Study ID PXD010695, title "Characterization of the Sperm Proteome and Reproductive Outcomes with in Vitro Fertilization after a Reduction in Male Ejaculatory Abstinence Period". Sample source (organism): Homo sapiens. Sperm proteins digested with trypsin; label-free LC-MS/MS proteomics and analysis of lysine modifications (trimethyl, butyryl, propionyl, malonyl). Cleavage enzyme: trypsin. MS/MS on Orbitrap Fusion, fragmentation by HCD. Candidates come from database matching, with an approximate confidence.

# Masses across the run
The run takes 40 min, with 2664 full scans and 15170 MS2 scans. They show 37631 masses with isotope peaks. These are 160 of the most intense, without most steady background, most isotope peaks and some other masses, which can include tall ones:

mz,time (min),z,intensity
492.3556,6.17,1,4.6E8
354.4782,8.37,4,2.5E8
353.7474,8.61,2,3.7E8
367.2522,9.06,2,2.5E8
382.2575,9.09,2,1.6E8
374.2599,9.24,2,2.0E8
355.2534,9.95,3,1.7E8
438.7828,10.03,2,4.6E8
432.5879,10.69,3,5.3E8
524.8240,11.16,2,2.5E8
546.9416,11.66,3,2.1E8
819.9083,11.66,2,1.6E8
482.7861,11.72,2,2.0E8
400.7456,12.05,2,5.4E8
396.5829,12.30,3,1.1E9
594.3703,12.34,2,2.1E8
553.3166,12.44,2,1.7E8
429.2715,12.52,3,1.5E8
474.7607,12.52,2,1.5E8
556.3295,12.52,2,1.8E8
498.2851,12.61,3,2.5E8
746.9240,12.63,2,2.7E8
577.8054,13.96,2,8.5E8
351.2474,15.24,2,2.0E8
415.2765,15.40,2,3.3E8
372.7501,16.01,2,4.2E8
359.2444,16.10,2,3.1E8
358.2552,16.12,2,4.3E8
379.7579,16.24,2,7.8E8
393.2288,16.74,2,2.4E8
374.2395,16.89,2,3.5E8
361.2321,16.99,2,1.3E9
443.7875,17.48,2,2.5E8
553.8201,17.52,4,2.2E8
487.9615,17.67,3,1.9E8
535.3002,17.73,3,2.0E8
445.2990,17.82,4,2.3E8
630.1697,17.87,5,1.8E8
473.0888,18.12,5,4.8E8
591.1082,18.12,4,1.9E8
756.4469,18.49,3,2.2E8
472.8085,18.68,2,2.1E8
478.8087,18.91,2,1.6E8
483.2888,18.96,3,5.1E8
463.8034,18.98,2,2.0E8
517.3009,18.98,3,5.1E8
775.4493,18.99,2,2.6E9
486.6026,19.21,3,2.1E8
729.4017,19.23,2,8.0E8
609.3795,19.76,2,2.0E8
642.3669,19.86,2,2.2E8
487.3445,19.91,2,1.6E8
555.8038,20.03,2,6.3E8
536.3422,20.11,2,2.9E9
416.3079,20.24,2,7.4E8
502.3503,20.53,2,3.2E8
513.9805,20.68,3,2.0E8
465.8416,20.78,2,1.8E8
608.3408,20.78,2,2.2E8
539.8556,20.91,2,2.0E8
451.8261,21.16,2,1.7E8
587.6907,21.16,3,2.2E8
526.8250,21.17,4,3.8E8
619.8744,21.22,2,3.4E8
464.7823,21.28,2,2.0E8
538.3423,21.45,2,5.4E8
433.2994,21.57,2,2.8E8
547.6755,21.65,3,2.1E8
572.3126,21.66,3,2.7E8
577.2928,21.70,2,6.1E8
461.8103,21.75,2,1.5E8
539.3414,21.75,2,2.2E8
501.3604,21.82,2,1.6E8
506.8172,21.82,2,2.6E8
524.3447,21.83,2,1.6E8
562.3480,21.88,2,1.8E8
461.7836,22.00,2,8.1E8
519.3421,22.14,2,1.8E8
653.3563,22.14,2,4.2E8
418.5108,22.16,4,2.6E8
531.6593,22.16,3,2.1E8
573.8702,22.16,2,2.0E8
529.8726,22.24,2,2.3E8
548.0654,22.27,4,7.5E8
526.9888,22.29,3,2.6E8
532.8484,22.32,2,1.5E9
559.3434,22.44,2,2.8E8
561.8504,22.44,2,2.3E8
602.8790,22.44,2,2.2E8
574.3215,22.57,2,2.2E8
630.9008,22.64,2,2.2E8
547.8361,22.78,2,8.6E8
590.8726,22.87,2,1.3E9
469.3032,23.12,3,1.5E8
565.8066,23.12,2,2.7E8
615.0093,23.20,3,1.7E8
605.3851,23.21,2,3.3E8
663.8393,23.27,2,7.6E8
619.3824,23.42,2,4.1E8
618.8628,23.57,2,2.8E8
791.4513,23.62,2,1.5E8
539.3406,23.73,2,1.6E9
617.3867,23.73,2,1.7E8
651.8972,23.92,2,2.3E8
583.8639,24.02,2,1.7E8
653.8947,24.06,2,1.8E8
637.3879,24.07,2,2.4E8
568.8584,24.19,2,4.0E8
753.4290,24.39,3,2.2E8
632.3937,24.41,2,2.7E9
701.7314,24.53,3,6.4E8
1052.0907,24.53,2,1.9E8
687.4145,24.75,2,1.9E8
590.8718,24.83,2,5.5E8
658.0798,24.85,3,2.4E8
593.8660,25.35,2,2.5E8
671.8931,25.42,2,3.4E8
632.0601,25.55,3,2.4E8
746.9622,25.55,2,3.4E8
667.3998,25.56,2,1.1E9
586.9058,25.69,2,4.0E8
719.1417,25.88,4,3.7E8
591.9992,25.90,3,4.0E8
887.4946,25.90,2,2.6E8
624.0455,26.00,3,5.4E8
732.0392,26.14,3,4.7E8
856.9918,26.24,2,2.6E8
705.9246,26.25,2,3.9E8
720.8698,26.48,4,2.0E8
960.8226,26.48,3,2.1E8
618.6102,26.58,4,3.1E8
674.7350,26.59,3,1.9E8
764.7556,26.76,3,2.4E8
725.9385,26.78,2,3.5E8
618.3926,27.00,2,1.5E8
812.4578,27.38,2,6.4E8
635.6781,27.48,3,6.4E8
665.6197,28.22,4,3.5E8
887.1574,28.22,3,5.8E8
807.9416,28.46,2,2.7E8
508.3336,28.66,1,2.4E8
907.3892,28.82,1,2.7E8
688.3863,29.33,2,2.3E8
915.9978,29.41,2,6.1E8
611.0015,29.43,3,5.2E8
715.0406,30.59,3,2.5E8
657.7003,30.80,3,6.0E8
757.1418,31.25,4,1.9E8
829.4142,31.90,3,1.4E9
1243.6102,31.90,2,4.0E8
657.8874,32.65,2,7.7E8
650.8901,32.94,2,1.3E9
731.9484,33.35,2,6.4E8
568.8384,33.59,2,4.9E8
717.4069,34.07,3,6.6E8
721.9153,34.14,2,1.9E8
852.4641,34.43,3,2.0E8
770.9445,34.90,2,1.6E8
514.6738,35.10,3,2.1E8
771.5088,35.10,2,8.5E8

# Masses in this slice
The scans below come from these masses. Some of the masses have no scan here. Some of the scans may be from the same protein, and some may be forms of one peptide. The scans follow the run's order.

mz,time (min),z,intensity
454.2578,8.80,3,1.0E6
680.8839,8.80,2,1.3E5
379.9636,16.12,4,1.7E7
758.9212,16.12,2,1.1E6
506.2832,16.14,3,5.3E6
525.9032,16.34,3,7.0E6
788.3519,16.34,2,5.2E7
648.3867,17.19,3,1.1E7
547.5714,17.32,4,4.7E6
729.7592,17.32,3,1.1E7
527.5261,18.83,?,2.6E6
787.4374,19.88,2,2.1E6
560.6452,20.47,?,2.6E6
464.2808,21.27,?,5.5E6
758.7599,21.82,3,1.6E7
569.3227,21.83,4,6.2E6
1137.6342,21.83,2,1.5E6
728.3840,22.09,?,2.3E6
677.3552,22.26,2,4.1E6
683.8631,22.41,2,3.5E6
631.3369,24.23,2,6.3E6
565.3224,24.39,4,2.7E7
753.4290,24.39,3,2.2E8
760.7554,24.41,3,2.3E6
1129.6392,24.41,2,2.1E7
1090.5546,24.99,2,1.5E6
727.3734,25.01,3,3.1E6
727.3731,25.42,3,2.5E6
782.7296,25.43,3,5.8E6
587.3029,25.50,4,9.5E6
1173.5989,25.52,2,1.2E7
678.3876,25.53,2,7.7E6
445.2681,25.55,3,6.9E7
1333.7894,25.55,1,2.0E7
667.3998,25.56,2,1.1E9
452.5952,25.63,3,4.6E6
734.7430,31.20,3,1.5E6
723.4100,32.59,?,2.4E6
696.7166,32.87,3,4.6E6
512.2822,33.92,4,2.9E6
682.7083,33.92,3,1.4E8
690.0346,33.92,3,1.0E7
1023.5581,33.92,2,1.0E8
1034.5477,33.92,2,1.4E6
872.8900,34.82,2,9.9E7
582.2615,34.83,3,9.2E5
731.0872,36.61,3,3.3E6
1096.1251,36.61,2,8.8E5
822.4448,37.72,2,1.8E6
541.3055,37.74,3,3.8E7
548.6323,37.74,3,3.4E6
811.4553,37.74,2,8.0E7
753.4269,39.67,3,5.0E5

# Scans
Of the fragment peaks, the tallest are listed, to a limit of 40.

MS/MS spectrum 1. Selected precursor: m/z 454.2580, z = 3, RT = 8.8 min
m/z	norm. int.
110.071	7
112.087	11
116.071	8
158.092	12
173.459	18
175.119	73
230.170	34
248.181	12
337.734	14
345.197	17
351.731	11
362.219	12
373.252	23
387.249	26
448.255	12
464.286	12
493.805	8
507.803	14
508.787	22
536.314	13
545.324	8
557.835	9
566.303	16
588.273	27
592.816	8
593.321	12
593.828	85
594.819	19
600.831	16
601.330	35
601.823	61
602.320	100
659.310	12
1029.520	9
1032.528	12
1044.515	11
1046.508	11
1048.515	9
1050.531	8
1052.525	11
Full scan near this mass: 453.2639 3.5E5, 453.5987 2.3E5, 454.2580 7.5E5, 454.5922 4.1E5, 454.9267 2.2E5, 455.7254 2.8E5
Identified fragments:
y1 175.119
y6 588.273
y7 659.310
y8^2 508.787
b1 345.197
b2^2 351.731
b3^2 387.249
b5^2 464.286
b6^2 507.803
b7^2 536.314
b8^2 593.828
y1-NH3 158.092
precursor-H2O^3 448.255
imm. R-NH3 112.087
cleaved tag 230.170
Candidates:
- (+229.16)-DK(+229.16)APGSGDR 99%
From: A-kinase anchor protein 3 (AKAP3, O75969)

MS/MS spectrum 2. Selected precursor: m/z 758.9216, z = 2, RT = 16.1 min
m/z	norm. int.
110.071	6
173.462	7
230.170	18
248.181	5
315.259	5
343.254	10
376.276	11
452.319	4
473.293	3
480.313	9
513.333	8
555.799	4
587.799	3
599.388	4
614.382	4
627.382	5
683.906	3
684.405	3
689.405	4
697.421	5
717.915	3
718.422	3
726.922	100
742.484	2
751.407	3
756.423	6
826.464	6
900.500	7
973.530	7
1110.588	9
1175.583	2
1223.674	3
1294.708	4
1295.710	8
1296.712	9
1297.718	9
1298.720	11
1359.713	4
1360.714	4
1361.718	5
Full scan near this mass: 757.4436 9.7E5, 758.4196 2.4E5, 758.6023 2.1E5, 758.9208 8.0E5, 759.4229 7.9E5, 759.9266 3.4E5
Identified fragments:
y1 376.276
y2 513.333
y3 614.382
y7^2 587.799
b1 343.254
b2 480.313
b3 627.382
b4 756.423
y4-CH4SO 697.421
y5-CH4SO 826.464
y6-CH4SO 973.530
y7-CH4SO 1110.588
y7-CH4SO^2 555.799
a1 315.259
a2 452.319
a3 599.388
precursor-CH4SO^2 726.922
imm. H 110.071
cleaved tag 230.170
Candidates:
- (+229.16)-LHFEM(+15.99)THK(+229.16) 99%
From: A-kinase anchor protein 3 (AKAP3, O75969)

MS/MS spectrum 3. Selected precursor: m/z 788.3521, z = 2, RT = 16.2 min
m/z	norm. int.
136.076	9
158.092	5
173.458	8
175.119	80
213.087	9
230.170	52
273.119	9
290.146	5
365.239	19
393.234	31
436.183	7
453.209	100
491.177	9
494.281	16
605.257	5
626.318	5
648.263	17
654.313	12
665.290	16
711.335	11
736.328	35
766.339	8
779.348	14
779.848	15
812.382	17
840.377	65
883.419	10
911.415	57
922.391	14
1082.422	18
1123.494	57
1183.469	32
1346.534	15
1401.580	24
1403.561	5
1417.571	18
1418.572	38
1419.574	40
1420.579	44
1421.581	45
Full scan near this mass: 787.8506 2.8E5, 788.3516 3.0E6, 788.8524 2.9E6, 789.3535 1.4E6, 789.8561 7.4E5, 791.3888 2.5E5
Identified fragments:
y1 175.119
y2 290.146
y3 453.209
y5 665.290
y6 736.328
y8 922.391
y9 1082.422
y10 1183.469
b1 393.234
b2 494.281
b3 654.313
b4 711.335
b5 840.377
b6 911.415
b8 1123.494
b10 1401.580
y1-NH3 158.092
y2-NH3 273.119
y3-NH3 436.183
y5-NH3 648.263
a1 365.239
a3 626.318
a5 812.382
a6 883.419
precursor-H2O^2 779.348
internal PD 213.087
internal PDYD 491.177
imm. Y 136.076
cleaved tag 230.170
precursor-H2O^2 M+1 779.848
Candidates:
- (+229.16)-YTC(+57.02)GEAPDYDR 99%
From: Glutathione S-transferase Mu 3 (GSTM3, P21266)

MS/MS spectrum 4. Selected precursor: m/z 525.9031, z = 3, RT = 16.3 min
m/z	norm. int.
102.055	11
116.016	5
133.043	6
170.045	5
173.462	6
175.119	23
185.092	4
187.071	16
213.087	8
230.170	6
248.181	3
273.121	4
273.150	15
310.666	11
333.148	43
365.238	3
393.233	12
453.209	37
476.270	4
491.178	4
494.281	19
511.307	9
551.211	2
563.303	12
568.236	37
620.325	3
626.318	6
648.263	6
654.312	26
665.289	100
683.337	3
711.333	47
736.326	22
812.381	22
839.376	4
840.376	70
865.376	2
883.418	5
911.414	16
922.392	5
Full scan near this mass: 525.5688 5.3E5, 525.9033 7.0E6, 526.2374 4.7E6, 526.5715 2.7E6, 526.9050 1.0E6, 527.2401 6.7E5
The same neutral mass as scan 3, at another charge and at about the same time. Shared peaks include scan 3's b4, b5, b6, y1, y3, y5, y6 and y8.
Identified fragments:
y1 175.119
y3 453.209
y4 568.236
y5 665.289
y5^2 333.148
y6 736.326
y7 865.376
y8 922.392
b1 393.233
b2 494.281
b3 654.312
b4 711.333
b5 840.376
b6 911.414
y2-NH3 273.121
y4-NH3 551.211
y5-NH3 648.263
b2-H2O 476.270
a1 365.238
a3 626.318
a4 683.337
a5 812.381
a6 883.418
internal PD-CO 185.092
internal GE 187.071
internal PD 213.087
internal PDYD 491.178
imm. E 102.055
imm. C(cam) 133.043
cleaved tag 230.170
Candidates:
- (+229.16)-YTC(+57.02)GEAPDYDR 99%
From: Glutathione S-transferase Mu 3 (GSTM3, P21266)

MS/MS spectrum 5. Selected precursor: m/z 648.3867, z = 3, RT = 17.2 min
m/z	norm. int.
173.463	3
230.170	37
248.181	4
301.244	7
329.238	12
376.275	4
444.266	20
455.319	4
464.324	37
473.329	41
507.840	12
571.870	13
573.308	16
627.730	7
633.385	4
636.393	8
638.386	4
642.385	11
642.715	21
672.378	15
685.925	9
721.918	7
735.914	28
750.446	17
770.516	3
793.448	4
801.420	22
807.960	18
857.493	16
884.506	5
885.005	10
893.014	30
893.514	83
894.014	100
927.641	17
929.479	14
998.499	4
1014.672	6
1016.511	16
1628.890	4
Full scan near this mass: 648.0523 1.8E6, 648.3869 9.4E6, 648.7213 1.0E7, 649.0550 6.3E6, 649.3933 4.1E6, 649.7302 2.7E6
Identified fragments:
y1 376.275
y2 473.329
y4 927.641
y4^2 464.324
y5 1014.672
y5^2 507.840
y6^2 571.870
y7^2 636.393
y8^2 685.925
y9^2 750.446
y10^2 807.960
b1 329.238
b2 444.266
b3 573.308
b4 672.378
b5 801.420
b6 929.479
b7 1016.511
b9^2 735.914
y2-H2O 455.319
b7-H2O 998.499
a1 301.244
precursor-H2O^3 642.385
precursor-NH3^3 642.715
cleaved tag 230.170
Candidates:
- (+229.16)-VDEVEQSPK(+229.16)PK(+229.16) 99%
From: Nuclear pore complex-interacting protein family member B15 (NPIPB15, A6NHN6) (or a close relative)

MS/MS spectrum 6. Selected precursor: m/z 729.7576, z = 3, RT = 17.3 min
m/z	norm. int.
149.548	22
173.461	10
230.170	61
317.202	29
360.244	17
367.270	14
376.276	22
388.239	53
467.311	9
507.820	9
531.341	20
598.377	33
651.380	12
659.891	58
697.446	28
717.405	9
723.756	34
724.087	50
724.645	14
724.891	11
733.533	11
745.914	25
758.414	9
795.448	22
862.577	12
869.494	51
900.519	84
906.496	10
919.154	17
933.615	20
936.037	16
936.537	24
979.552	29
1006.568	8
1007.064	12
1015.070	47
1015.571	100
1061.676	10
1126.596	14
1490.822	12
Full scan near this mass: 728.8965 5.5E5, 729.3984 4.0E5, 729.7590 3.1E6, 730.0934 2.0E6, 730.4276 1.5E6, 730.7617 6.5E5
Identified fragments:
y1 376.276
y2 733.533
y2^2 367.270
y3 862.577
y4 933.615
y4^2 467.311
y5 1061.676
y5^2 531.341
y7^2 659.891
y8^2 717.405
y9 1490.822
y9^2 745.914
y10^2 795.448
y12^2 900.519
y13^2 936.037
b1 317.202
b2 388.239
b4 598.377
b5 697.446
b7 869.494
b9 1126.596
b13^2 906.496
y7-NH3^2 651.380
a2 360.244
precursor-H2O^3 723.756
precursor-NH3^3 724.087
cleaved tag 230.170
y13^2 M+1 936.537
Candidates:
- (+229.16)-SAPIVGDQEQAEK(+229.16)K(+229.16) 99%
From: A-kinase anchor protein 3 (AKAP3, O75969)

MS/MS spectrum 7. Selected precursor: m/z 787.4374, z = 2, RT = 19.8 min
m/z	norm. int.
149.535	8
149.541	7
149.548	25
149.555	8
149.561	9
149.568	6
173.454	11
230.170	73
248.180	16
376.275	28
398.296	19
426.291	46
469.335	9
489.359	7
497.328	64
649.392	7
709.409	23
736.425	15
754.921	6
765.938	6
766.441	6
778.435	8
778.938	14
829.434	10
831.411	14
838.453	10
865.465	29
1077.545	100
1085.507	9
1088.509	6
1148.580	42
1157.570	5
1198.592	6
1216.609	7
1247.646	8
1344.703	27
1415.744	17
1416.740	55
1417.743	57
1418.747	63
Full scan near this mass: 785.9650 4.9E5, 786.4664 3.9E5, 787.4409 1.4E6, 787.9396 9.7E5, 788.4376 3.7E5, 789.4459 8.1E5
Identified fragments:
y1 376.275
y2 489.359
y3 649.392
y4 736.425
y5 865.465
y7 1077.545
y8 1148.580
y9 1247.646
b2 426.291
b3 497.328
b5 709.409
b6 838.453
b8 1085.507
b9 1198.592
a2 398.296
a3 469.335
precursor-H2O^2 778.435
cleaved tag 230.170
precursor-H2O^2 M+1 778.938
Candidates:
- (+229.16)-PVAPDESC(+57.02)LK(+229.16) 99%
From: A-kinase anchor protein 3 (AKAP3, O75969)

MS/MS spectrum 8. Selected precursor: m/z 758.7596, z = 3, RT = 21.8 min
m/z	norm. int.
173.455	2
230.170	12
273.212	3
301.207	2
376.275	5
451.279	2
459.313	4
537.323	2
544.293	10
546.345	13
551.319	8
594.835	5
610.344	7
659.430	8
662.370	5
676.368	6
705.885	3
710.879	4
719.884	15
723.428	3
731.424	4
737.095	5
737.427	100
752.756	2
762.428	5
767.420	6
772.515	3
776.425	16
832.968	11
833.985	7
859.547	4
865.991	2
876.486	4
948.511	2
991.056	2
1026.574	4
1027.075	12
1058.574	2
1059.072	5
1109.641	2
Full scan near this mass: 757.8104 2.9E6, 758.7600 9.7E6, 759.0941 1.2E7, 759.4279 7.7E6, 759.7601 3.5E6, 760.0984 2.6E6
Identified fragments:
y1 376.275
y3 610.344
y4 723.428
y11^2 865.991
b1 301.207
b3 544.293
b4^2 451.279
b6^2 551.319
b7^2 594.835
b8^2 676.368
b9^2 719.884
b10^2 776.425
b11^2 832.968
b12^2 876.486
y2-CH4SO 459.313
y3-CH4SO 546.345
y4-CH4SO 659.430
y5-CH4SO 772.515
y6-CH4SO 859.547
y8-CH4SO 1109.641
b9-H2O^2 710.879
b10-H2O^2 767.420
a1 273.212
precursor-CH4SO^3 737.427
precursor-H2O^3 752.756
cleaved tag 230.170
Candidates:
- (+229.16)-AQDK(+229.16)AESYSLISM(+15.99)K(+229.16) 99%
From: A-kinase anchor protein 3 (AKAP3, O75969)

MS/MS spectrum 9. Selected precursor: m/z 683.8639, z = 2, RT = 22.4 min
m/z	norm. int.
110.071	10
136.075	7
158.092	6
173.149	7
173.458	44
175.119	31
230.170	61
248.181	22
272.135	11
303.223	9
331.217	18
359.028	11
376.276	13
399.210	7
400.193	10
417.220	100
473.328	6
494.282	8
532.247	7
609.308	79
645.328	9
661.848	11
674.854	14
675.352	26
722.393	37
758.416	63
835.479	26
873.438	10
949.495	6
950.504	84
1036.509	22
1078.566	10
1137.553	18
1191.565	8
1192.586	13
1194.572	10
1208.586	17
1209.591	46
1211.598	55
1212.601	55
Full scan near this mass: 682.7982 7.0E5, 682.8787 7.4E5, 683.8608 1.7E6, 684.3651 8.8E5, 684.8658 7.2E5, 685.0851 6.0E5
Identified fragments:
y1 175.119
y3 417.220
y4 532.247
y5 645.328
y6 758.416
y7 873.438
y8 1036.509
b1 331.217
b2 494.282
b3 609.308
b4 722.393
b5 835.479
b6 950.504
b7 1078.566
y1-NH3 158.092
y2-NH3 272.135
y3-H2O 399.210
y3-NH3 400.193
a1 303.223
precursor-H2O^2 674.854
precursor-NH3^2 675.352
imm. Y 136.075
cleaved tag 230.170
Candidates:
- (+229.16)-TYDILDQNR 99%
From: Glutathione S-transferase Mu 3 (GSTM3, P21266)

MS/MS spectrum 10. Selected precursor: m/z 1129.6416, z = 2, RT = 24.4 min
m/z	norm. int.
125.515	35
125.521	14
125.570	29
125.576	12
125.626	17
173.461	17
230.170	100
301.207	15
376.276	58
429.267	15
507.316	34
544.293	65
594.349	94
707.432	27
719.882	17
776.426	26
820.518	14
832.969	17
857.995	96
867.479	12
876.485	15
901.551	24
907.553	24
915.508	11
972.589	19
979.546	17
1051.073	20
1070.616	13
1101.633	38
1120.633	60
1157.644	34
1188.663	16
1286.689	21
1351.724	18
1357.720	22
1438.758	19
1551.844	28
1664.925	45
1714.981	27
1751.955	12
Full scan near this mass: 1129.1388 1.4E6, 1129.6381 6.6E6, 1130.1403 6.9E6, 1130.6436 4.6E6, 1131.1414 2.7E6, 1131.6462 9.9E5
Compared with scan 8, the neutral mass is about 15.99 Da lighter. The peaks in common include that scan's b1, b3, b9^2, b10^2, b11^2, b12^2 and y1. Shifted by that mass, divided by the ion's charge: scan 8's y3 to 594.349, y4 to 707.432, y11^2 to 857.995.
Identified fragments:
y1 376.276
y2 507.316
y3 594.349
y4 707.432
y5 820.518
y6 907.553
y7 1070.616
y8 1157.644
y9 1286.689
y10 1357.720
y11 1714.981
y11^2 857.995
y12^2 915.508
y13^2 979.546
b1 301.207
b2 429.267
b3 544.293
b4 901.551
b5 972.589
b6 1101.633
b7 1188.663
b8 1351.724
b9 1438.758
b9^2 719.882
b10 1551.844
b10^2 776.426
b11 1664.925
b11^2 832.969
b12 1751.955
b12^2 876.485
b12-H2O^2 867.479
precursor-H2O^2 1120.633
cleaved tag 230.170
Candidates:
- (+229.16)-AQDK(+229.16)AESYSLISMK(+229.16) 99%
From: A-kinase anchor protein 3 (AKAP3, O75969)

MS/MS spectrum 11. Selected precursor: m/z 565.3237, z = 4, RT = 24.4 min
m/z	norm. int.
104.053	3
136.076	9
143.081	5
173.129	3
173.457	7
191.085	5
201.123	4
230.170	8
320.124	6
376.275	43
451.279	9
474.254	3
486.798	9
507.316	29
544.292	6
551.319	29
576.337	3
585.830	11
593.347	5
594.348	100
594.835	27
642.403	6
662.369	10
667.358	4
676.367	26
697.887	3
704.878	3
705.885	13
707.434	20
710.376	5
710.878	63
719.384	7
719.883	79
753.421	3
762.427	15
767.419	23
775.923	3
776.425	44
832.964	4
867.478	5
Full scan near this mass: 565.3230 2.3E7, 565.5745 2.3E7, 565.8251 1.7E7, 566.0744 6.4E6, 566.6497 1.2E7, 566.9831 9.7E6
Same neutral mass as scan 10, in a different charge state and at about the same time. Recurring here: that scan's b3, b9^2, b10^2, b11^2, y1, y2, y3 and y4.
Identified fragments:
y1 376.275
y2 507.316
y3 594.348
y4 707.434
b3 544.292
b4^2 451.279
b5^2 486.798
b6^2 551.319
b7^2 594.835
b8^2 676.367
b9^2 719.883
b10^2 776.425
b11^2 832.964
y3-H2O 576.337
b7-H2O^2 585.830
b8-H2O^2 667.358
b9-H2O^2 710.878
b10-H2O^2 767.419
b12-H2O^2 867.478
internal SL-CO 173.129
internal SL 201.123
imm. M 104.053
imm. Y 136.076
cleaved tag 230.170
Candidates:
- (+229.16)-AQDK(+229.16)AESYSLISMK(+229.16) 99%
From: A-kinase anchor protein 3 (AKAP3, O75969)

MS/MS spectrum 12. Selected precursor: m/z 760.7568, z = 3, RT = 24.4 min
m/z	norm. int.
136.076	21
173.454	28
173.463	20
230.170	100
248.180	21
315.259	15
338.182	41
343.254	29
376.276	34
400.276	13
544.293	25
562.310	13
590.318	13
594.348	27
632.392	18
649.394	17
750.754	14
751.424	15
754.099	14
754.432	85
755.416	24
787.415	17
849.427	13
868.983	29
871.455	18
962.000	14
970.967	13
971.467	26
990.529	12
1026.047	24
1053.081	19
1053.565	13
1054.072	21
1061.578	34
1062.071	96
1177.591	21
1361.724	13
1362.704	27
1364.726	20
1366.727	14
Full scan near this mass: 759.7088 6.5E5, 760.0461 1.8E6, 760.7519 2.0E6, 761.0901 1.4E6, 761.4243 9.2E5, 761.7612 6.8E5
Identified fragments: no assignments
Candidates: not identified

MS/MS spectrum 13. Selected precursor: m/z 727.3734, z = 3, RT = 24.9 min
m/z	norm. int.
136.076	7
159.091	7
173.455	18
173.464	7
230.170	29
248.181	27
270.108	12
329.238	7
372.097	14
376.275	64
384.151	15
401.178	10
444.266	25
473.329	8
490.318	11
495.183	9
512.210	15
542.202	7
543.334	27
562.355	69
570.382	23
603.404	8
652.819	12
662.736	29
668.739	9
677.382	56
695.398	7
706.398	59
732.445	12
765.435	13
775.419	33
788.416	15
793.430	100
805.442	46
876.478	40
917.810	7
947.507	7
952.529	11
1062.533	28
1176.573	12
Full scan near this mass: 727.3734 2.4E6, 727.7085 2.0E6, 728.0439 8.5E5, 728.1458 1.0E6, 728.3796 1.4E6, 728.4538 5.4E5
Identified fragments:
y1 376.275
y2 562.355
y3 677.382
y4 805.442
y5 876.478
b1 329.238
b2 444.266
b3 543.334
b4 706.398
b5 793.430
b7 947.507
b8 1062.533
b9 1176.573
y4-NH3 788.416
b5-H2O 775.419
a5 765.435
internal PGD 270.108
internal PGDN 384.151
internal PGDNQ 512.210
imm. Y 136.076
imm. W 159.091
cleaved tag 230.170
Candidates:
- (+229.16)-VDVYSPGDNQAQDWK(+229.16) 99%
From: A-kinase anchor protein 3 (AKAP3, O75969)

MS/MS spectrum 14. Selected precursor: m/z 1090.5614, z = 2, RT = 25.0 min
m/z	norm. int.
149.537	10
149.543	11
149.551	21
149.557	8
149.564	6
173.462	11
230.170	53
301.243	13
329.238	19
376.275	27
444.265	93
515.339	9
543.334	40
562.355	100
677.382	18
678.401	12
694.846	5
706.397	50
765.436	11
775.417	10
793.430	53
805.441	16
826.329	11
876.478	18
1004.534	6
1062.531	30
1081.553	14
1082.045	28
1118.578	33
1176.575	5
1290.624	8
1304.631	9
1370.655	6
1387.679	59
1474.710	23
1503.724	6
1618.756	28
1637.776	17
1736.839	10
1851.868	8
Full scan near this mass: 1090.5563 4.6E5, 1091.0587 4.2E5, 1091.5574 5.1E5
Same neutral mass as scan 13, at another charge and at about the same time. Shared peaks include scan 13's b5, b8, b9, y1, y2, y3, y4 and y5.
Identified fragments:
y1 376.275
y2 562.355
y3 677.382
y4 805.441
y5 876.478
y6 1004.534
y7 1118.578
y9 1290.624
y10 1387.679
y11 1474.710
y12 1637.776
y13 1736.839
y14 1851.868
b1 329.238
b2 444.265
b3 543.334
b4 706.397
b5 793.430
b8 1062.531
b9 1176.575
b10 1304.631
b12 1503.724
b13 1618.756
y10-NH3 1370.655
b5-H2O 775.417
a1 301.243
a3 515.339
a4 678.401
a5 765.436
precursor-H2O^2 1081.553
precursor-NH3^2 1082.045
cleaved tag 230.170
Candidates:
- (+229.16)-VDVYSPGDNQAQDWK(+229.16) 99%
From: A-kinase anchor protein 3 (AKAP3, O75969)

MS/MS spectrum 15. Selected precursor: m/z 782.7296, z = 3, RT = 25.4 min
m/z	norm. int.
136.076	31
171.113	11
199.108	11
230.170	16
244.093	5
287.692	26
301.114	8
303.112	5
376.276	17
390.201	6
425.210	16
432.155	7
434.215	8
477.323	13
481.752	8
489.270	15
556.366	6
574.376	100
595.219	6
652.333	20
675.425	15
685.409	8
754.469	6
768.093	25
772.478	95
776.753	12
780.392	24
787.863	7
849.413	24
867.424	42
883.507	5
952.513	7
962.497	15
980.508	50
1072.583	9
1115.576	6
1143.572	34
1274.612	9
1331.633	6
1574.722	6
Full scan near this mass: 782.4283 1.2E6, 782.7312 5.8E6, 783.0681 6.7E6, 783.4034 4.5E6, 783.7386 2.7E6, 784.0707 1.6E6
Identified fragments:
y1 376.276
y2 477.323
y3 574.376
y3^2 287.692
y4 675.425
y5 772.478
y8 1072.583
b1 390.201
b2 489.270
b3 652.333
b4 780.392
b5 867.424
b6 980.508
b7 1143.572
b8 1274.612
b9 1331.633
b11 1574.722
y3-H2O 556.366
y5-H2O 754.469
y6-H2O 883.507
b5-H2O 849.413
b6-H2O 962.497
a6 952.513
a7 1115.576
internal PT-CO 171.113
internal PT 199.108
internal NE 244.093
internal GNE 301.114
internal MGN 303.112
internal MGNE 432.155
imm. Y 136.076
cleaved tag 230.170
Candidates:
- (+229.16)-C(+57.02)VYQSLYMGNEPTPTK(+229.16) 90%
From: A-kinase anchor protein 3 (AKAP3, O75969)

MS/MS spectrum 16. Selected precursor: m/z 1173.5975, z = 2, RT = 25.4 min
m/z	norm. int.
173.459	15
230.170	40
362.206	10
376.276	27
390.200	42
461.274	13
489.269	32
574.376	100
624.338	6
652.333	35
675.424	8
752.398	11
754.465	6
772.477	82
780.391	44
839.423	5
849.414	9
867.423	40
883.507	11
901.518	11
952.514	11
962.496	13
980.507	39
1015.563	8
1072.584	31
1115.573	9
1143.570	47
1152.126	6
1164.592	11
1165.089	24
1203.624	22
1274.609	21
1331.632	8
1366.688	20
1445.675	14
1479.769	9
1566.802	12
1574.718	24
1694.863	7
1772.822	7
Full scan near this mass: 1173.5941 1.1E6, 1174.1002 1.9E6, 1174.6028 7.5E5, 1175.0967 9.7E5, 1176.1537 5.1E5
The same neutral mass as scan 15, at another charge and at about the same time. Shared peaks include scan 15's b8, b9, b11, y1, y3, y4, y5 and y8.
Identified fragments:
y1 376.276
y3 574.376
y4 675.424
y5 772.477
y6 901.518
y7 1015.563
y8 1072.584
y9 1203.624
y10 1366.688
y11 1479.769
y12 1566.802
y13 1694.863
b1 390.200
b2 489.269
b3 652.333
b4 780.391
b5 867.423
b6 980.507
b7 1143.570
b8 1274.609
b9 1331.632
b10 1445.675
b11 1574.718
b13 1772.822
y5-H2O 754.465
y6-H2O 883.507
y13-NH3^2 839.423
b5-H2O 849.414
b6-H2O 962.496
a1 362.206
a2 461.274
a3 624.338
a4 752.398
a6 952.514
a7 1115.573
precursor-H2O^2 1164.592
precursor-NH3^2 1165.089
cleaved tag 230.170
Candidates:
- (+229.16)-C(+57.02)VYQSLYMGNEPTPTK(+229.16) 99%
From: A-kinase anchor protein 3 (AKAP3, O75969)

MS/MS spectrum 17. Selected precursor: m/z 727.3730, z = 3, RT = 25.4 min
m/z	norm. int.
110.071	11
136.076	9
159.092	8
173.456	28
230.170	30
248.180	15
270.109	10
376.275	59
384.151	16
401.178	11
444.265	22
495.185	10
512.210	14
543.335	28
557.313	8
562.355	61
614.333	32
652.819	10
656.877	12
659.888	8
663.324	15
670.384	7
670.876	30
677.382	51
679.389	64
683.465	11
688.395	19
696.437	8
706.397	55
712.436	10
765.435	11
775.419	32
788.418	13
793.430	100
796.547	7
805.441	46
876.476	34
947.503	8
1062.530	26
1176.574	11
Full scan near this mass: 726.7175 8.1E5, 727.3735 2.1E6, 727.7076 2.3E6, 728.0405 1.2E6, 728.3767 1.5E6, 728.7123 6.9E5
The same precursor as scan 13. The peaks in common include that scan's b7, b8, b9, y1, y2, y3, y4 and y5.
Identified fragments:
y1 376.275
y2 562.355
y3 677.382
y4 805.441
y5 876.476
b2 444.265
b3 543.335
b4 706.397
b5 793.430
b7 947.503
b8 1062.530
b9 1176.574
y4-NH3 788.418
b5-H2O 775.419
a5 765.435
internal PGD 270.109
internal PGDN 384.151
internal PGDNQ 512.210
imm. Y 136.076
imm. W 159.092
cleaved tag 230.170
Candidates:
- (+229.16)-VDVYSPGDNQAQDWK(+229.16) 99%
From: A-kinase anchor protein 3 (AKAP3, O75969)

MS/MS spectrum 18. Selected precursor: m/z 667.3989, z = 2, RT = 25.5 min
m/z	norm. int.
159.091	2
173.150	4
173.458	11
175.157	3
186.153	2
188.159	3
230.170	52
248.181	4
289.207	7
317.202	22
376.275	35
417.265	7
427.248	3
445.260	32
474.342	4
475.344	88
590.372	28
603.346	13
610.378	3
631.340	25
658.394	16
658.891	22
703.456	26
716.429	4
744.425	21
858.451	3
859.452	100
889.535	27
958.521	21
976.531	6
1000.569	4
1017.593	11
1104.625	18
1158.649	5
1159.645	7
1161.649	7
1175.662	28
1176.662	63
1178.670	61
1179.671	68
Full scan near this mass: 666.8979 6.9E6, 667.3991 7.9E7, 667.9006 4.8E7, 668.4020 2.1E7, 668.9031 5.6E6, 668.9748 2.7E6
Identified fragments:
y1 376.275
y2 475.344
y3 590.372
y4 703.456
y5 889.535
y6 1017.593
b1 317.202
b2 445.260
b3 631.340
b4 744.425
b5 859.452
b6 958.521
y6-NH3 1000.569
b2-H2O 427.248
a1 289.207
a2 417.265
a3 603.346
a4 716.429
precursor-H2O^2 658.394
imm. W 159.091
cleaved tag 230.170
precursor-H2O^2 M+1 658.891
Candidates:
- (+229.16)-SQWLDVK(+229.16) 99%
From: Glutathione S-transferase Mu 3 (GSTM3, P21266)

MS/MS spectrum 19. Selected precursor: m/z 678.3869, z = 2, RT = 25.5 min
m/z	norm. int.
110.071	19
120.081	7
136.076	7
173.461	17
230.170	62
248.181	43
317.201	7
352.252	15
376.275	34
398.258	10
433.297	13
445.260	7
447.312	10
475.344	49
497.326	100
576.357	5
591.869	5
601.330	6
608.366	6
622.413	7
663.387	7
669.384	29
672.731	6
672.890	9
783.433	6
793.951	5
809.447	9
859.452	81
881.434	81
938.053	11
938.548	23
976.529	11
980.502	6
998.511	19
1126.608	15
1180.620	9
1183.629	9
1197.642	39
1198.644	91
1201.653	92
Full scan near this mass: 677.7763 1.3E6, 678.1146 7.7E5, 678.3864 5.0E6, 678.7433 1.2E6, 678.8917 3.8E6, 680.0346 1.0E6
Against scan 18, the neutral mass is about 21.98 Da heavier. Shared peaks include scan 18's b1, b2, y1 and y2. Moved by the same mass: that scan's b5 to 881.434, b6 to 980.502.
Identified fragments:
y1 376.275
y2 475.344
b1 317.201
b2 445.260
b5 881.434
b6 980.502
precursor-H2O^2 669.384
cleaved tag 230.170
Candidates:
- (+229.16)-SQWLDVK(+229.16) with a sodium ion in place of a proton (+21.982 Da) (unlocalised) 90%
From: Glutathione S-transferase Mu 3 (GSTM3, P21266)

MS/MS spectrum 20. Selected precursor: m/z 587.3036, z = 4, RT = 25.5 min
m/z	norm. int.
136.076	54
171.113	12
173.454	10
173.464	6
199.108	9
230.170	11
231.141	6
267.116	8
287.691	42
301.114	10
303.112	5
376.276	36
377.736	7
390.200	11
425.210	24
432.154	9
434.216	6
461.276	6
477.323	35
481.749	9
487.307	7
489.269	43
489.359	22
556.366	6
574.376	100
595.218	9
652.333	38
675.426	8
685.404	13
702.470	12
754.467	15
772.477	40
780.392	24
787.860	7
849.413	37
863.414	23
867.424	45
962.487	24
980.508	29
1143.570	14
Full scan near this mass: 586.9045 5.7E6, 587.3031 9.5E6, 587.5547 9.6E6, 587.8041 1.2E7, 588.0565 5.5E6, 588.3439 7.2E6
The same neutral mass as scan 16, at another charge and at about the same time. The peaks in common include scan 16's b4, b5, b6, b7, y1, y3, y4 and y5.
Identified fragments:
y1 376.276
y2 477.323
y3 574.376
y3^2 287.691
y4 675.426
y5 772.477
b1 390.200
b2 489.269
b3 652.333
b4 780.392
b5 867.424
b6 980.508
b7 1143.570
y3-H2O 556.366
y5-H2O 754.467
y5-H2O^2 377.736
b5-H2O 849.413
a2 461.276
internal PT-CO 171.113
internal PT 199.108
internal GNE 301.114
internal MGN 303.112
internal MGNE 432.154
imm. Y 136.076
cleaved tag 230.170
Candidates:
- (+229.16)-C(+57.02)VYQSLYMGNEPTPTK(+229.16) 99%
From: A-kinase anchor protein 3 (AKAP3, O75969)

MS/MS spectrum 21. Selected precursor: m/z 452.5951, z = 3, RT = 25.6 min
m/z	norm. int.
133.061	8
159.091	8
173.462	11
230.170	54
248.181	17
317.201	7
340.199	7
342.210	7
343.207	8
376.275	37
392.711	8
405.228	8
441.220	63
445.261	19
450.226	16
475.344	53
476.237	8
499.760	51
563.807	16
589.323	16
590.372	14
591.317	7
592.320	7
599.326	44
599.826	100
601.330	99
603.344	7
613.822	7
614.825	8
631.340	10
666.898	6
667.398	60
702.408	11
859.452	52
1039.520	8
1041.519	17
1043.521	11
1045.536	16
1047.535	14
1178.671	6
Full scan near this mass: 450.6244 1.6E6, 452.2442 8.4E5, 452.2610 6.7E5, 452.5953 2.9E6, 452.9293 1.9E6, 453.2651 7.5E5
The same neutral mass as scan 19, at another charge and at about the same time. Recurring here: scan 19's b1, b2, y1 and y2.
Identified fragments:
y1 376.275
y2 475.344
b1 317.201
b2 445.261
b3 631.340
a3 603.344
imm. W 159.091
cleaved tag 230.170
Candidates:
- (+229.16)-SQWLDVK(+229.16) and a sodium ion in place of a proton (+21.982 Da), position not fixed by the fragments 90%
From: Glutathione S-transferase Mu 3 (GSTM3, P21266)

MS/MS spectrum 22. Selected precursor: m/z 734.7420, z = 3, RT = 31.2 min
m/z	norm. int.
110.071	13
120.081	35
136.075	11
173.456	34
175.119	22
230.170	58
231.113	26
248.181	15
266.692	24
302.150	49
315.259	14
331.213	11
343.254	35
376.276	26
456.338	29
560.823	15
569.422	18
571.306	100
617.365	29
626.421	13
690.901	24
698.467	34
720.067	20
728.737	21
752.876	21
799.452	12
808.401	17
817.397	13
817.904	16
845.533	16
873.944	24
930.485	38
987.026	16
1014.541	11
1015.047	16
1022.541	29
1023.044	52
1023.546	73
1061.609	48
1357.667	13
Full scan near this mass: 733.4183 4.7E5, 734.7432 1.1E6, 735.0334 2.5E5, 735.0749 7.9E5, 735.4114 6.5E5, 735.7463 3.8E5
Identified fragments:
y1 175.119
y2^2 266.692
y3^2 331.213
y7^2 571.306
y9 1357.667
y10^2 752.876
y11^2 817.397
y12^2 873.944
y13^2 930.485
b1 343.254
b2 456.338
b3 569.422
b4 698.467
b5 845.533
b7 1061.609
b13^2 1014.541
y6-H2O 1022.541
y11-H2O^2 808.401
a1 315.259
precursor-H2O^3 728.737
imm. F 120.081
imm. Y 136.075
cleaved tag 230.170
y11^2 M+1 817.904
b13^2 M+1 1015.047
Candidates:
- (+229.16)-LLLEFTDTSYEEK(+229.16)R 99%
From: Glutathione S-transferase Mu 3 (GSTM3, P21266)

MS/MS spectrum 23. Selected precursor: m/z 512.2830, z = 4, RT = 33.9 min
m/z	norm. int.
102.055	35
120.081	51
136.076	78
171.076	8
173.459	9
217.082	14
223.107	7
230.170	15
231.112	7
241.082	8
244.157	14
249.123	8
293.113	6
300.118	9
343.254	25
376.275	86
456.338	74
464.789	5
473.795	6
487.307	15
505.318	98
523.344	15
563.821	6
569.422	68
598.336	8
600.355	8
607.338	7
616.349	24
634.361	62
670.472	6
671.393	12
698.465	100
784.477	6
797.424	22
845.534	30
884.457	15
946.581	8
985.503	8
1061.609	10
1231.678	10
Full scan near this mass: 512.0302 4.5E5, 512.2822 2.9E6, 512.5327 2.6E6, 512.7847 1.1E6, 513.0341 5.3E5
Against scan 22, this peptide measures about 156.10 Da lighter. Recurring here: that scan's b1, b2, b3, b4, b5 and b7.
Identified fragments:
y1 376.275
y2 505.318
y3 634.361
y4 797.424
y5 884.457
y6 985.503
b1 343.254
b2 456.338
b3 569.422
b4 698.465
b5 845.534
b6 946.581
b7 1061.609
y2-H2O 487.307
y2-H2O^2 244.157
y3-H2O 616.349
b9-H2O 1231.678
a4 670.472
internal TD 217.082
internal FT-H2O 231.112
internal FT 249.123
internal YE 293.113
imm. E 102.055
imm. F 120.081
imm. Y 136.076
cleaved tag 230.170
Candidates:
- (+229.16)-LLLEFTDTSYEEK(+229.16) 99%
From: Glutathione S-transferase Mu 3 (GSTM3, P21266)

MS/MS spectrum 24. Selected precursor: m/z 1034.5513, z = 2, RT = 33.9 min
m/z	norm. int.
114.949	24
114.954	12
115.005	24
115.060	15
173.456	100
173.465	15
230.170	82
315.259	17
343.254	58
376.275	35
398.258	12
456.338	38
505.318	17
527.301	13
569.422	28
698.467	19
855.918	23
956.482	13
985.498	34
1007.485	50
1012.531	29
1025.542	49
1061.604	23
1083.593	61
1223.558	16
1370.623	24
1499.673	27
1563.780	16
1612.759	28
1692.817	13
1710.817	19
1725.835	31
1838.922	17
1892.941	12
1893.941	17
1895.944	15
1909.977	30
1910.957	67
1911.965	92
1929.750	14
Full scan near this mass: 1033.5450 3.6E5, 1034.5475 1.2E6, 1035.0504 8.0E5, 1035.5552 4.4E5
Against scan 23, the neutral mass is about 21.99 Da heavier. Recurring here: that scan's b1, b2, b3, b4, y1, y2 and y6. Shifted by that mass: that scan's b7 to 1083.593.
Identified fragments:
y1 376.275
y2 505.318
y6 985.498
y8 1223.558
y9 1370.623
y10 1499.673
y11 1612.759
y12 1725.835
b1 343.254
b2 456.338
b3 569.422
b4 698.467
b7 1083.593
b11 1563.780
b12 1692.817
a1 315.259
precursor-H2O^2 1025.542
cleaved tag 230.170
Candidates:
- (+229.16)-LLLEFTDTSYEEK(+229.16) + a sodium ion in place of a proton (+21.982 Da) (site open) 90%
From: Glutathione S-transferase Mu 3 (GSTM3, P21266)

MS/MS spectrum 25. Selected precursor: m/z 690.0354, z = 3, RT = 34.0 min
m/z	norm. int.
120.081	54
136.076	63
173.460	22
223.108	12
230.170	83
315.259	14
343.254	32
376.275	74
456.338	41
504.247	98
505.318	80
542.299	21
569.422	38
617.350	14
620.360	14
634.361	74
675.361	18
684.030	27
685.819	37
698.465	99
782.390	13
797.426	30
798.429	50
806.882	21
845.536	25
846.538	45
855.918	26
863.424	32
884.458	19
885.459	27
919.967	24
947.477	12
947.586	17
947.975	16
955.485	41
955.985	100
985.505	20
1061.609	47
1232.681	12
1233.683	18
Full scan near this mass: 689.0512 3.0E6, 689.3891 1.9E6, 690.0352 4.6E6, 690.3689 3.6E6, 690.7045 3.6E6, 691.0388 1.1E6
Same neutral mass as scan 24, at another charge and at about the same time. Recurring here: scan 24's b1, b2, b3, b4, y1, y2 and y6.
Identified fragments:
y1 376.275
y2 505.318
y3 634.361
y4 797.426
y5 884.458
y6 985.505
y9^2 685.819
y11^2 806.882
y12^2 863.424
b1 343.254
b2 456.338
b3 569.422
b4 698.465
b5 845.536
a1 315.259
precursor-H2O^3 684.030
imm. F 120.081
imm. Y 136.076
cleaved tag 230.170
Candidates:
- (+229.16)-LLLEFTDTSYEEK(+229.16) with a sodium ion in place of a proton (+21.982 Da); the site is not settled 90%
From: Glutathione S-transferase Mu 3 (GSTM3, P21266)

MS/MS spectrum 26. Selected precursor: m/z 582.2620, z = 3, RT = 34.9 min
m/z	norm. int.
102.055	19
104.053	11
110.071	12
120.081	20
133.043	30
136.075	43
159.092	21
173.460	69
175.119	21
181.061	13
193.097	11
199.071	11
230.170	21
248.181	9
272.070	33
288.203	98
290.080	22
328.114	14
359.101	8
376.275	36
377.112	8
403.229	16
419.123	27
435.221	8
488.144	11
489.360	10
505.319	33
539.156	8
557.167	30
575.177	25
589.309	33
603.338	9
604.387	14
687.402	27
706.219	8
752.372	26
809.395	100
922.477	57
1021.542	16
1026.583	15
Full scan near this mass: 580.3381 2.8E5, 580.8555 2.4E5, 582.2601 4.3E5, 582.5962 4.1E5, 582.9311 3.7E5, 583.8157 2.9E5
Identified fragments:
y1 175.119
y2 288.203
y3 403.229
y4 589.309
y5 752.372
y6 809.395
y7 922.477
y8 1021.542
b2 290.080
b3 419.123
b2-H2O 272.070
b4-H2O 488.144
b5-H2O 575.177
b6-H2O 706.219
a1 102.055
internal C(+57.02)ES-H2O 359.101
internal C(+57.02)ES 377.112
imm. M 104.053
imm. C(cam) 133.043
imm. Y 136.075
imm. W 159.092
Candidates:
- (+42.01)-SC(+57.02)ESSMVLGYWDIR 99%
From: Glutathione S-transferase Mu 3 (GSTM3, P21266)

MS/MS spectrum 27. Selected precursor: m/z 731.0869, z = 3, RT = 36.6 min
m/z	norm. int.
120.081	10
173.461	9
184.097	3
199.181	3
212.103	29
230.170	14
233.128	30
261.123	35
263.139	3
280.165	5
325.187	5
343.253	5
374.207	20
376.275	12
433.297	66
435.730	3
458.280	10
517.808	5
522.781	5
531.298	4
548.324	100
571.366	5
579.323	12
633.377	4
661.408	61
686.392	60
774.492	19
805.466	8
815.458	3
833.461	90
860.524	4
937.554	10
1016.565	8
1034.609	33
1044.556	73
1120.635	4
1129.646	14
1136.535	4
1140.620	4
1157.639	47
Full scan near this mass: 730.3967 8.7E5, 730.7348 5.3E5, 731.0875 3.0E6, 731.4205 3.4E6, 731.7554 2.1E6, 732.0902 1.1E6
Identified fragments:
y1 376.275
y2 433.297
y3 548.324
y4 661.408
y5 774.492
y6 937.554
y7 1034.609
y7^2 517.808
b1 343.253
b2 458.280
b3 571.366
b4 686.392
b5 833.461
b7 1044.556
b8 1157.639
y3-NH3 531.298
b8-NH3 1140.620
a5 805.466
a7 1016.565
a8 1129.646
internal PN 212.103
internal PY-CO 233.128
internal PY 261.123
internal PNL 325.187
internal LPY 374.207
imm. F 120.081
cleaved tag 230.170
Candidates:
- (+229.16)-LDLDFPNLPYLLDGK(+229.16) 99%
From: Glutathione S-transferase Mu 3 (GSTM3, P21266)

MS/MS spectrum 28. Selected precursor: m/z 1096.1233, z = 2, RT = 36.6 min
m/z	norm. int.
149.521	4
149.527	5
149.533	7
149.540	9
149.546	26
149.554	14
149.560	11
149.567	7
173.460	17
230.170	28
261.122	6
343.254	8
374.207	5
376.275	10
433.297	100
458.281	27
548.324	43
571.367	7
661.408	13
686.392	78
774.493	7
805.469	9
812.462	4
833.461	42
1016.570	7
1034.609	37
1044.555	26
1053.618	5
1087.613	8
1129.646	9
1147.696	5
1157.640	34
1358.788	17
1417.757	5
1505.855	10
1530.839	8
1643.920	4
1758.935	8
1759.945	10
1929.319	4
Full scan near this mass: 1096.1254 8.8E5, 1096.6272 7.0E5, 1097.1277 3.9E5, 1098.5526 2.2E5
The same neutral mass as scan 27, in a different charge state and at about the same time. Shared peaks include scan 27's b7, b8, y1, y2, y3, y4, y5 and y7.
Identified fragments:
y1 376.275
y2 433.297
y3 548.324
y4 661.408
y5 774.493
y7 1034.609
y8 1147.696
y10 1358.788
y11 1505.855
b1 343.254
b2 458.281
b3 571.367
b4 686.392
b5 833.461
b7 1044.555
b8 1157.640
b10 1417.757
b11 1530.839
b12 1643.920
a5 805.469
a8 1129.646
precursor-NH3^2 1087.613
internal PY 261.122
internal LPY 374.207
cleaved tag 230.170
Candidates:
- (+229.16)-LDLDFPNLPYLLDGK(+229.16) 99%
From: Glutathione S-transferase Mu 3 (GSTM3, P21266)

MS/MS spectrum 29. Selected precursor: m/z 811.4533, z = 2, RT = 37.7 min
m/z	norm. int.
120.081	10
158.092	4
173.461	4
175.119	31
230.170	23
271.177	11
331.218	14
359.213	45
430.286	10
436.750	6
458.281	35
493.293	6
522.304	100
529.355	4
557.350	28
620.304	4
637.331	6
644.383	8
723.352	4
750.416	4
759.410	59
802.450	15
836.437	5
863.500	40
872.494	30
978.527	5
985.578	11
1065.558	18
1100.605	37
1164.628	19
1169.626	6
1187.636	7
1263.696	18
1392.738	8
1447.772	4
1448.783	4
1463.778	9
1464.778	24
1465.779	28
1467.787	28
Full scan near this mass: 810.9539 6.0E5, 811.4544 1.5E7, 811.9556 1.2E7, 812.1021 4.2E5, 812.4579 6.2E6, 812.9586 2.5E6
Identified fragments:
y1 175.119
y4 522.304
y5 637.331
y6 750.416
y7 863.500
y8 978.527
y9 1065.558
y10 1164.628
y11 1263.696
b1 359.213
b2 458.281
b3 557.350
b4 644.383
b5 759.410
b6 872.494
b7 985.578
b8 1100.605
b9 1187.636
y1-NH3 158.092
y2-NH3 271.177
y5-NH3 620.304
b9-H2O 1169.626
a1 331.218
a2 430.286
a3 529.355
precursor-H2O^2 802.450
imm. F 120.081
cleaved tag 230.170
Candidates:
- (+229.16)-EVVSDLIDSFLR 99%
From: A-kinase anchor protein 3 (AKAP3, O75969)

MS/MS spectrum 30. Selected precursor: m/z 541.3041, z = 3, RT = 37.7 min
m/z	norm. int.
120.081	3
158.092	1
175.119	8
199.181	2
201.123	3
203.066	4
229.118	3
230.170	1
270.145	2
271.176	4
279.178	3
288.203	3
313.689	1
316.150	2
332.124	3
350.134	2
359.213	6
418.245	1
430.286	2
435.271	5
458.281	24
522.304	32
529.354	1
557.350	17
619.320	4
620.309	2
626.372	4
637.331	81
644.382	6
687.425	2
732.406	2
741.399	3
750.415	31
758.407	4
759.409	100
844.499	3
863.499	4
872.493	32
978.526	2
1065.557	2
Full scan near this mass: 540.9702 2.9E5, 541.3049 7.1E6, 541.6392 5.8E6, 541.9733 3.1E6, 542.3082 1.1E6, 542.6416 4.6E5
Same neutral mass as scan 29, at another charge and at about the same time. Recurring here: that scan's b6, y1, y4, y5, y6, y7, y8 and y9.
Identified fragments:
y1 175.119
y2 288.203
y3 435.271
y4 522.304
y5 637.331
y6 750.415
y7 863.499
y8 978.526
y9 1065.557
b1 359.213
b2 458.281
b3 557.350
b4 644.382
b5 759.409
b6 872.493
y1-NH3 158.092
y2-NH3 271.176
y3-NH3 418.245
y5-H2O 619.320
y5-NH3 620.309
y6-H2O 732.406
b4-H2O 626.372
b5-H2O 741.399
a2 430.286
a3 529.354
a6 844.499
internal DL-CO 201.123
internal SD 203.066
internal DL 229.118
internal SDL 316.150
internal DSF-H2O 332.124
internal DSF 350.134
imm. F 120.081
cleaved tag 230.170
Candidates:
- (+229.16)-EVVSDLIDSFLR 99%
From: A-kinase anchor protein 3 (AKAP3, O75969)

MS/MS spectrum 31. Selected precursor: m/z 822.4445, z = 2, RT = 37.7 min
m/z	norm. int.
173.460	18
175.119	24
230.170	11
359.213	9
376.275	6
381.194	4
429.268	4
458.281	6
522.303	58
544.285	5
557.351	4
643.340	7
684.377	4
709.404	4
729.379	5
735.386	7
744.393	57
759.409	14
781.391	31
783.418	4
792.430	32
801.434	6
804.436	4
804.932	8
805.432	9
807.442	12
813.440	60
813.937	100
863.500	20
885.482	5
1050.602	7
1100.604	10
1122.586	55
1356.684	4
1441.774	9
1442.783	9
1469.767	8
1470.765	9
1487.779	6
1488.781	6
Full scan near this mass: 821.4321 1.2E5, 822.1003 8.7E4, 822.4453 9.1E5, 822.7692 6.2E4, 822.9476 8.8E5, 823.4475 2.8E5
Against scan 29, this peptide measures about 21.98 Da heavier. The peaks in common include scan 29's b1, b2, b3, y1, y4 and y7. Moved by the same mass: scan 29's b5 to 781.391, b8 to 1122.586.
Identified fragments:
y1 175.119
y4 522.303
y7 863.500
y11^2 643.340
b1 359.213
b2 458.281
b3 557.351
b5 781.391
b8 1122.586
b10 1356.684
b11 1469.767
a11 1441.774
precursor-H2O^2 813.440
precursor-NH3^2 813.937
cleaved tag 230.170
a11 M+1 1442.783
b11 M+1 1470.765
Candidates:
- (+229.16)-EVVSDLIDSFLR plus a sodium ion in place of a proton (+21.982 Da), site not determined 90%
From: A-kinase anchor protein 3 (AKAP3, O75969)

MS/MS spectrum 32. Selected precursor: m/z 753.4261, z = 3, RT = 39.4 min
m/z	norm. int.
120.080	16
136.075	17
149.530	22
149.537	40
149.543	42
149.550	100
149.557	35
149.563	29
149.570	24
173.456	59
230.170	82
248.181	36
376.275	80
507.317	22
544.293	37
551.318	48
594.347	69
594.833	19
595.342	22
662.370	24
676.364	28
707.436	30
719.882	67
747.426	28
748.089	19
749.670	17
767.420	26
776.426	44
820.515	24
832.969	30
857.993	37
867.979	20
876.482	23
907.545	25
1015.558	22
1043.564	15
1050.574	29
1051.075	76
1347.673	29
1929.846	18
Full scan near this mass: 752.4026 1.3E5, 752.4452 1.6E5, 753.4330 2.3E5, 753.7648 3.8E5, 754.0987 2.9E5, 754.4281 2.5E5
The same neutral mass as scan 11, in a different charge state, but 15 min later. Recurring here: that scan's b8^2, b9^2, b10^2, b11^2, y1, y2, y3 and y4.
Identified fragments:
y1 376.275
y2 507.317
y3 594.347
y4 707.436
y5 820.515
y6 907.545
y11^2 857.993
b3 544.293
b6^2 551.318
b7^2 594.833
b8^2 676.364
b9^2 719.882
b10^2 776.426
b11^2 832.969
b12^2 876.482
b10-H2O^2 767.420
precursor-H2O^3 747.426
imm. Y 136.075
cleaved tag 230.170
Candidates:
- (+229.16)-AQDK(+229.16)AESYSLISMK(+229.16) 99%
From: A-kinase anchor protein 3 (AKAP3, O75969)

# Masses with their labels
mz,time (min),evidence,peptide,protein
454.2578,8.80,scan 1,(+229.16)-DK(+229.16)APGSGDR,AKAP3
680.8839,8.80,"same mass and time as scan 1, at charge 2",(+229.16)-DK(+229.16)APGSGDR,AKAP3
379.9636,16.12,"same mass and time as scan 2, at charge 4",(+229.16)-LHFEM(+15.99)THK(+229.16),AKAP3
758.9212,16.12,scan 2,(+229.16)-LHFEM(+15.99)THK(+229.16),AKAP3
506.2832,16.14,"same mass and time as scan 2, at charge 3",(+229.16)-LHFEM(+15.99)THK(+229.16),AKAP3
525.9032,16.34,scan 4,(+229.16)-YTC(+57.02)GEAPDYDR,GSTM3
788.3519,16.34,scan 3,(+229.16)-YTC(+57.02)GEAPDYDR,GSTM3
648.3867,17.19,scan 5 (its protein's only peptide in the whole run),(+229.16)-VDEVEQSPK(+229.16)PK(+229.16),NPIPB15 (or a close relative) (rests on one peptide)
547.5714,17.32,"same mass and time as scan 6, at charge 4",(+229.16)-SAPIVGDQEQAEK(+229.16)K(+229.16),AKAP3
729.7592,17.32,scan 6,(+229.16)-SAPIVGDQEQAEK(+229.16)K(+229.16),AKAP3
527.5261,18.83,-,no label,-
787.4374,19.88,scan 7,(+229.16)-PVAPDESC(+57.02)LK(+229.16),AKAP3
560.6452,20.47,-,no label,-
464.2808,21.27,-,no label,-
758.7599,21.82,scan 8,(+229.16)-AQDK(+229.16)AESYSLISM(+15.99)K(+229.16),AKAP3
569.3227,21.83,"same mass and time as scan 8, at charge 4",(+229.16)-AQDK(+229.16)AESYSLISM(+15.99)K(+229.16),AKAP3
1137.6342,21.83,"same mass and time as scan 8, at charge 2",(+229.16)-AQDK(+229.16)AESYSLISM(+15.99)K(+229.16),AKAP3
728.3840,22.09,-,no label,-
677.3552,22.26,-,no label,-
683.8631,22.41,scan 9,(+229.16)-TYDILDQNR,GSTM3
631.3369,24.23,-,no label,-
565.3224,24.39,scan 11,(+229.16)-AQDK(+229.16)AESYSLISMK(+229.16),AKAP3
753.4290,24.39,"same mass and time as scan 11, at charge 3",(+229.16)-AQDK(+229.16)AESYSLISMK(+229.16),AKAP3
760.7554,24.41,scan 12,no label,-
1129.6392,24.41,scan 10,(+229.16)-AQDK(+229.16)AESYSLISMK(+229.16),AKAP3
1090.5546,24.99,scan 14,(+229.16)-VDVYSPGDNQAQDWK(+229.16),AKAP3
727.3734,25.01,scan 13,(+229.16)-VDVYSPGDNQAQDWK(+229.16),AKAP3
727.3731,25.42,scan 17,(+229.16)-VDVYSPGDNQAQDWK(+229.16),AKAP3
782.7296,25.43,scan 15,(+229.16)-C(+57.02)VYQSLYMGNEPTPTK(+229.16),AKAP3
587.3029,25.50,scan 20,(+229.16)-C(+57.02)VYQSLYMGNEPTPTK(+229.16),AKAP3
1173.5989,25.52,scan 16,(+229.16)-C(+57.02)VYQSLYMGNEPTPTK(+229.16),AKAP3
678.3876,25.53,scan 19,"(+229.16)-SQWLDVK(+229.16) and a sodium ion in place of a proton (+21.982 Da), position not fixed by the fragments",GSTM3
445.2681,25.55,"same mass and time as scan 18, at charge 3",(+229.16)-SQWLDVK(+229.16),GSTM3
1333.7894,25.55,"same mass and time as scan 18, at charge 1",(+229.16)-SQWLDVK(+229.16),GSTM3
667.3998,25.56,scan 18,(+229.16)-SQWLDVK(+229.16),GSTM3
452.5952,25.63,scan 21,"(+229.16)-SQWLDVK(+229.16) and a sodium ion in place of a proton (+21.982 Da), position not fixed by the fragments",GSTM3
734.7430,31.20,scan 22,(+229.16)-LLLEFTDTSYEEK(+229.16)R,GSTM3
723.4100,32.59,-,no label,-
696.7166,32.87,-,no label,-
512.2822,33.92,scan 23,(+229.16)-LLLEFTDTSYEEK(+229.16),GSTM3
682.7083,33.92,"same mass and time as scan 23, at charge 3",(+229.16)-LLLEFTDTSYEEK(+229.16),GSTM3
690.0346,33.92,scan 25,(+229.16)-LLLEFTDTSYEEK(+229.16) + a sodium ion in place of a proton (+21.982 Da) (site open),GSTM3
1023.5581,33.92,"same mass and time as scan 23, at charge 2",(+229.16)-LLLEFTDTSYEEK(+229.16),GSTM3
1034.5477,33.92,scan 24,(+229.16)-LLLEFTDTSYEEK(+229.16) with a sodium ion in place of a proton (+21.982 Da) (unlocalised),GSTM3
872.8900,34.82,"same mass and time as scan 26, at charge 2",(+42.01)-SC(+57.02)ESSMVLGYWDIR,GSTM3
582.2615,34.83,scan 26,(+42.01)-SC(+57.02)ESSMVLGYWDIR,GSTM3
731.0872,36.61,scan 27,(+229.16)-LDLDFPNLPYLLDGK(+229.16),GSTM3
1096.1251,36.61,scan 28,(+229.16)-LDLDFPNLPYLLDGK(+229.16),GSTM3
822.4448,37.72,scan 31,"(+229.16)-EVVSDLIDSFLR, carrying a sodium ion in place of a proton (+21.982 Da) at an undetermined site",AKAP3
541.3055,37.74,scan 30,(+229.16)-EVVSDLIDSFLR,AKAP3
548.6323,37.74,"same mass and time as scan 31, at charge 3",(+229.16)-EVVSDLIDSFLR with a sodium ion in place of a proton (+21.982 Da) (unlocalised),AKAP3
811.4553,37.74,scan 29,(+229.16)-EVVSDLIDSFLR,AKAP3
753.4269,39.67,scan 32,(+229.16)-AQDK(+229.16)AESYSLISMK(+229.16),AKAP3

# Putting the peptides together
- Scans 1, 2, 6, 7, 8, 10, 11, 13, 14, 15, 16, 17, 20, 29, 30, 31 and 32: 8 peptides of A-kinase anchor protein 3 (AKAP3, O75969). These scans cover residues 17-31, 97-104, 154-169, 193-201, 328-339, 397-410 and 565-588 of its 853 residues.
- Scans 3, 4, 9, 18, 19, 21, 22, 23, 24, 25, 26, 27 and 28: 7 peptides of Glutathione S-transferase Mu 3 (GSTM3, P21266). These scans cover residues 2-15, 23-54, 57-71 and 164-172 of its 225 residues.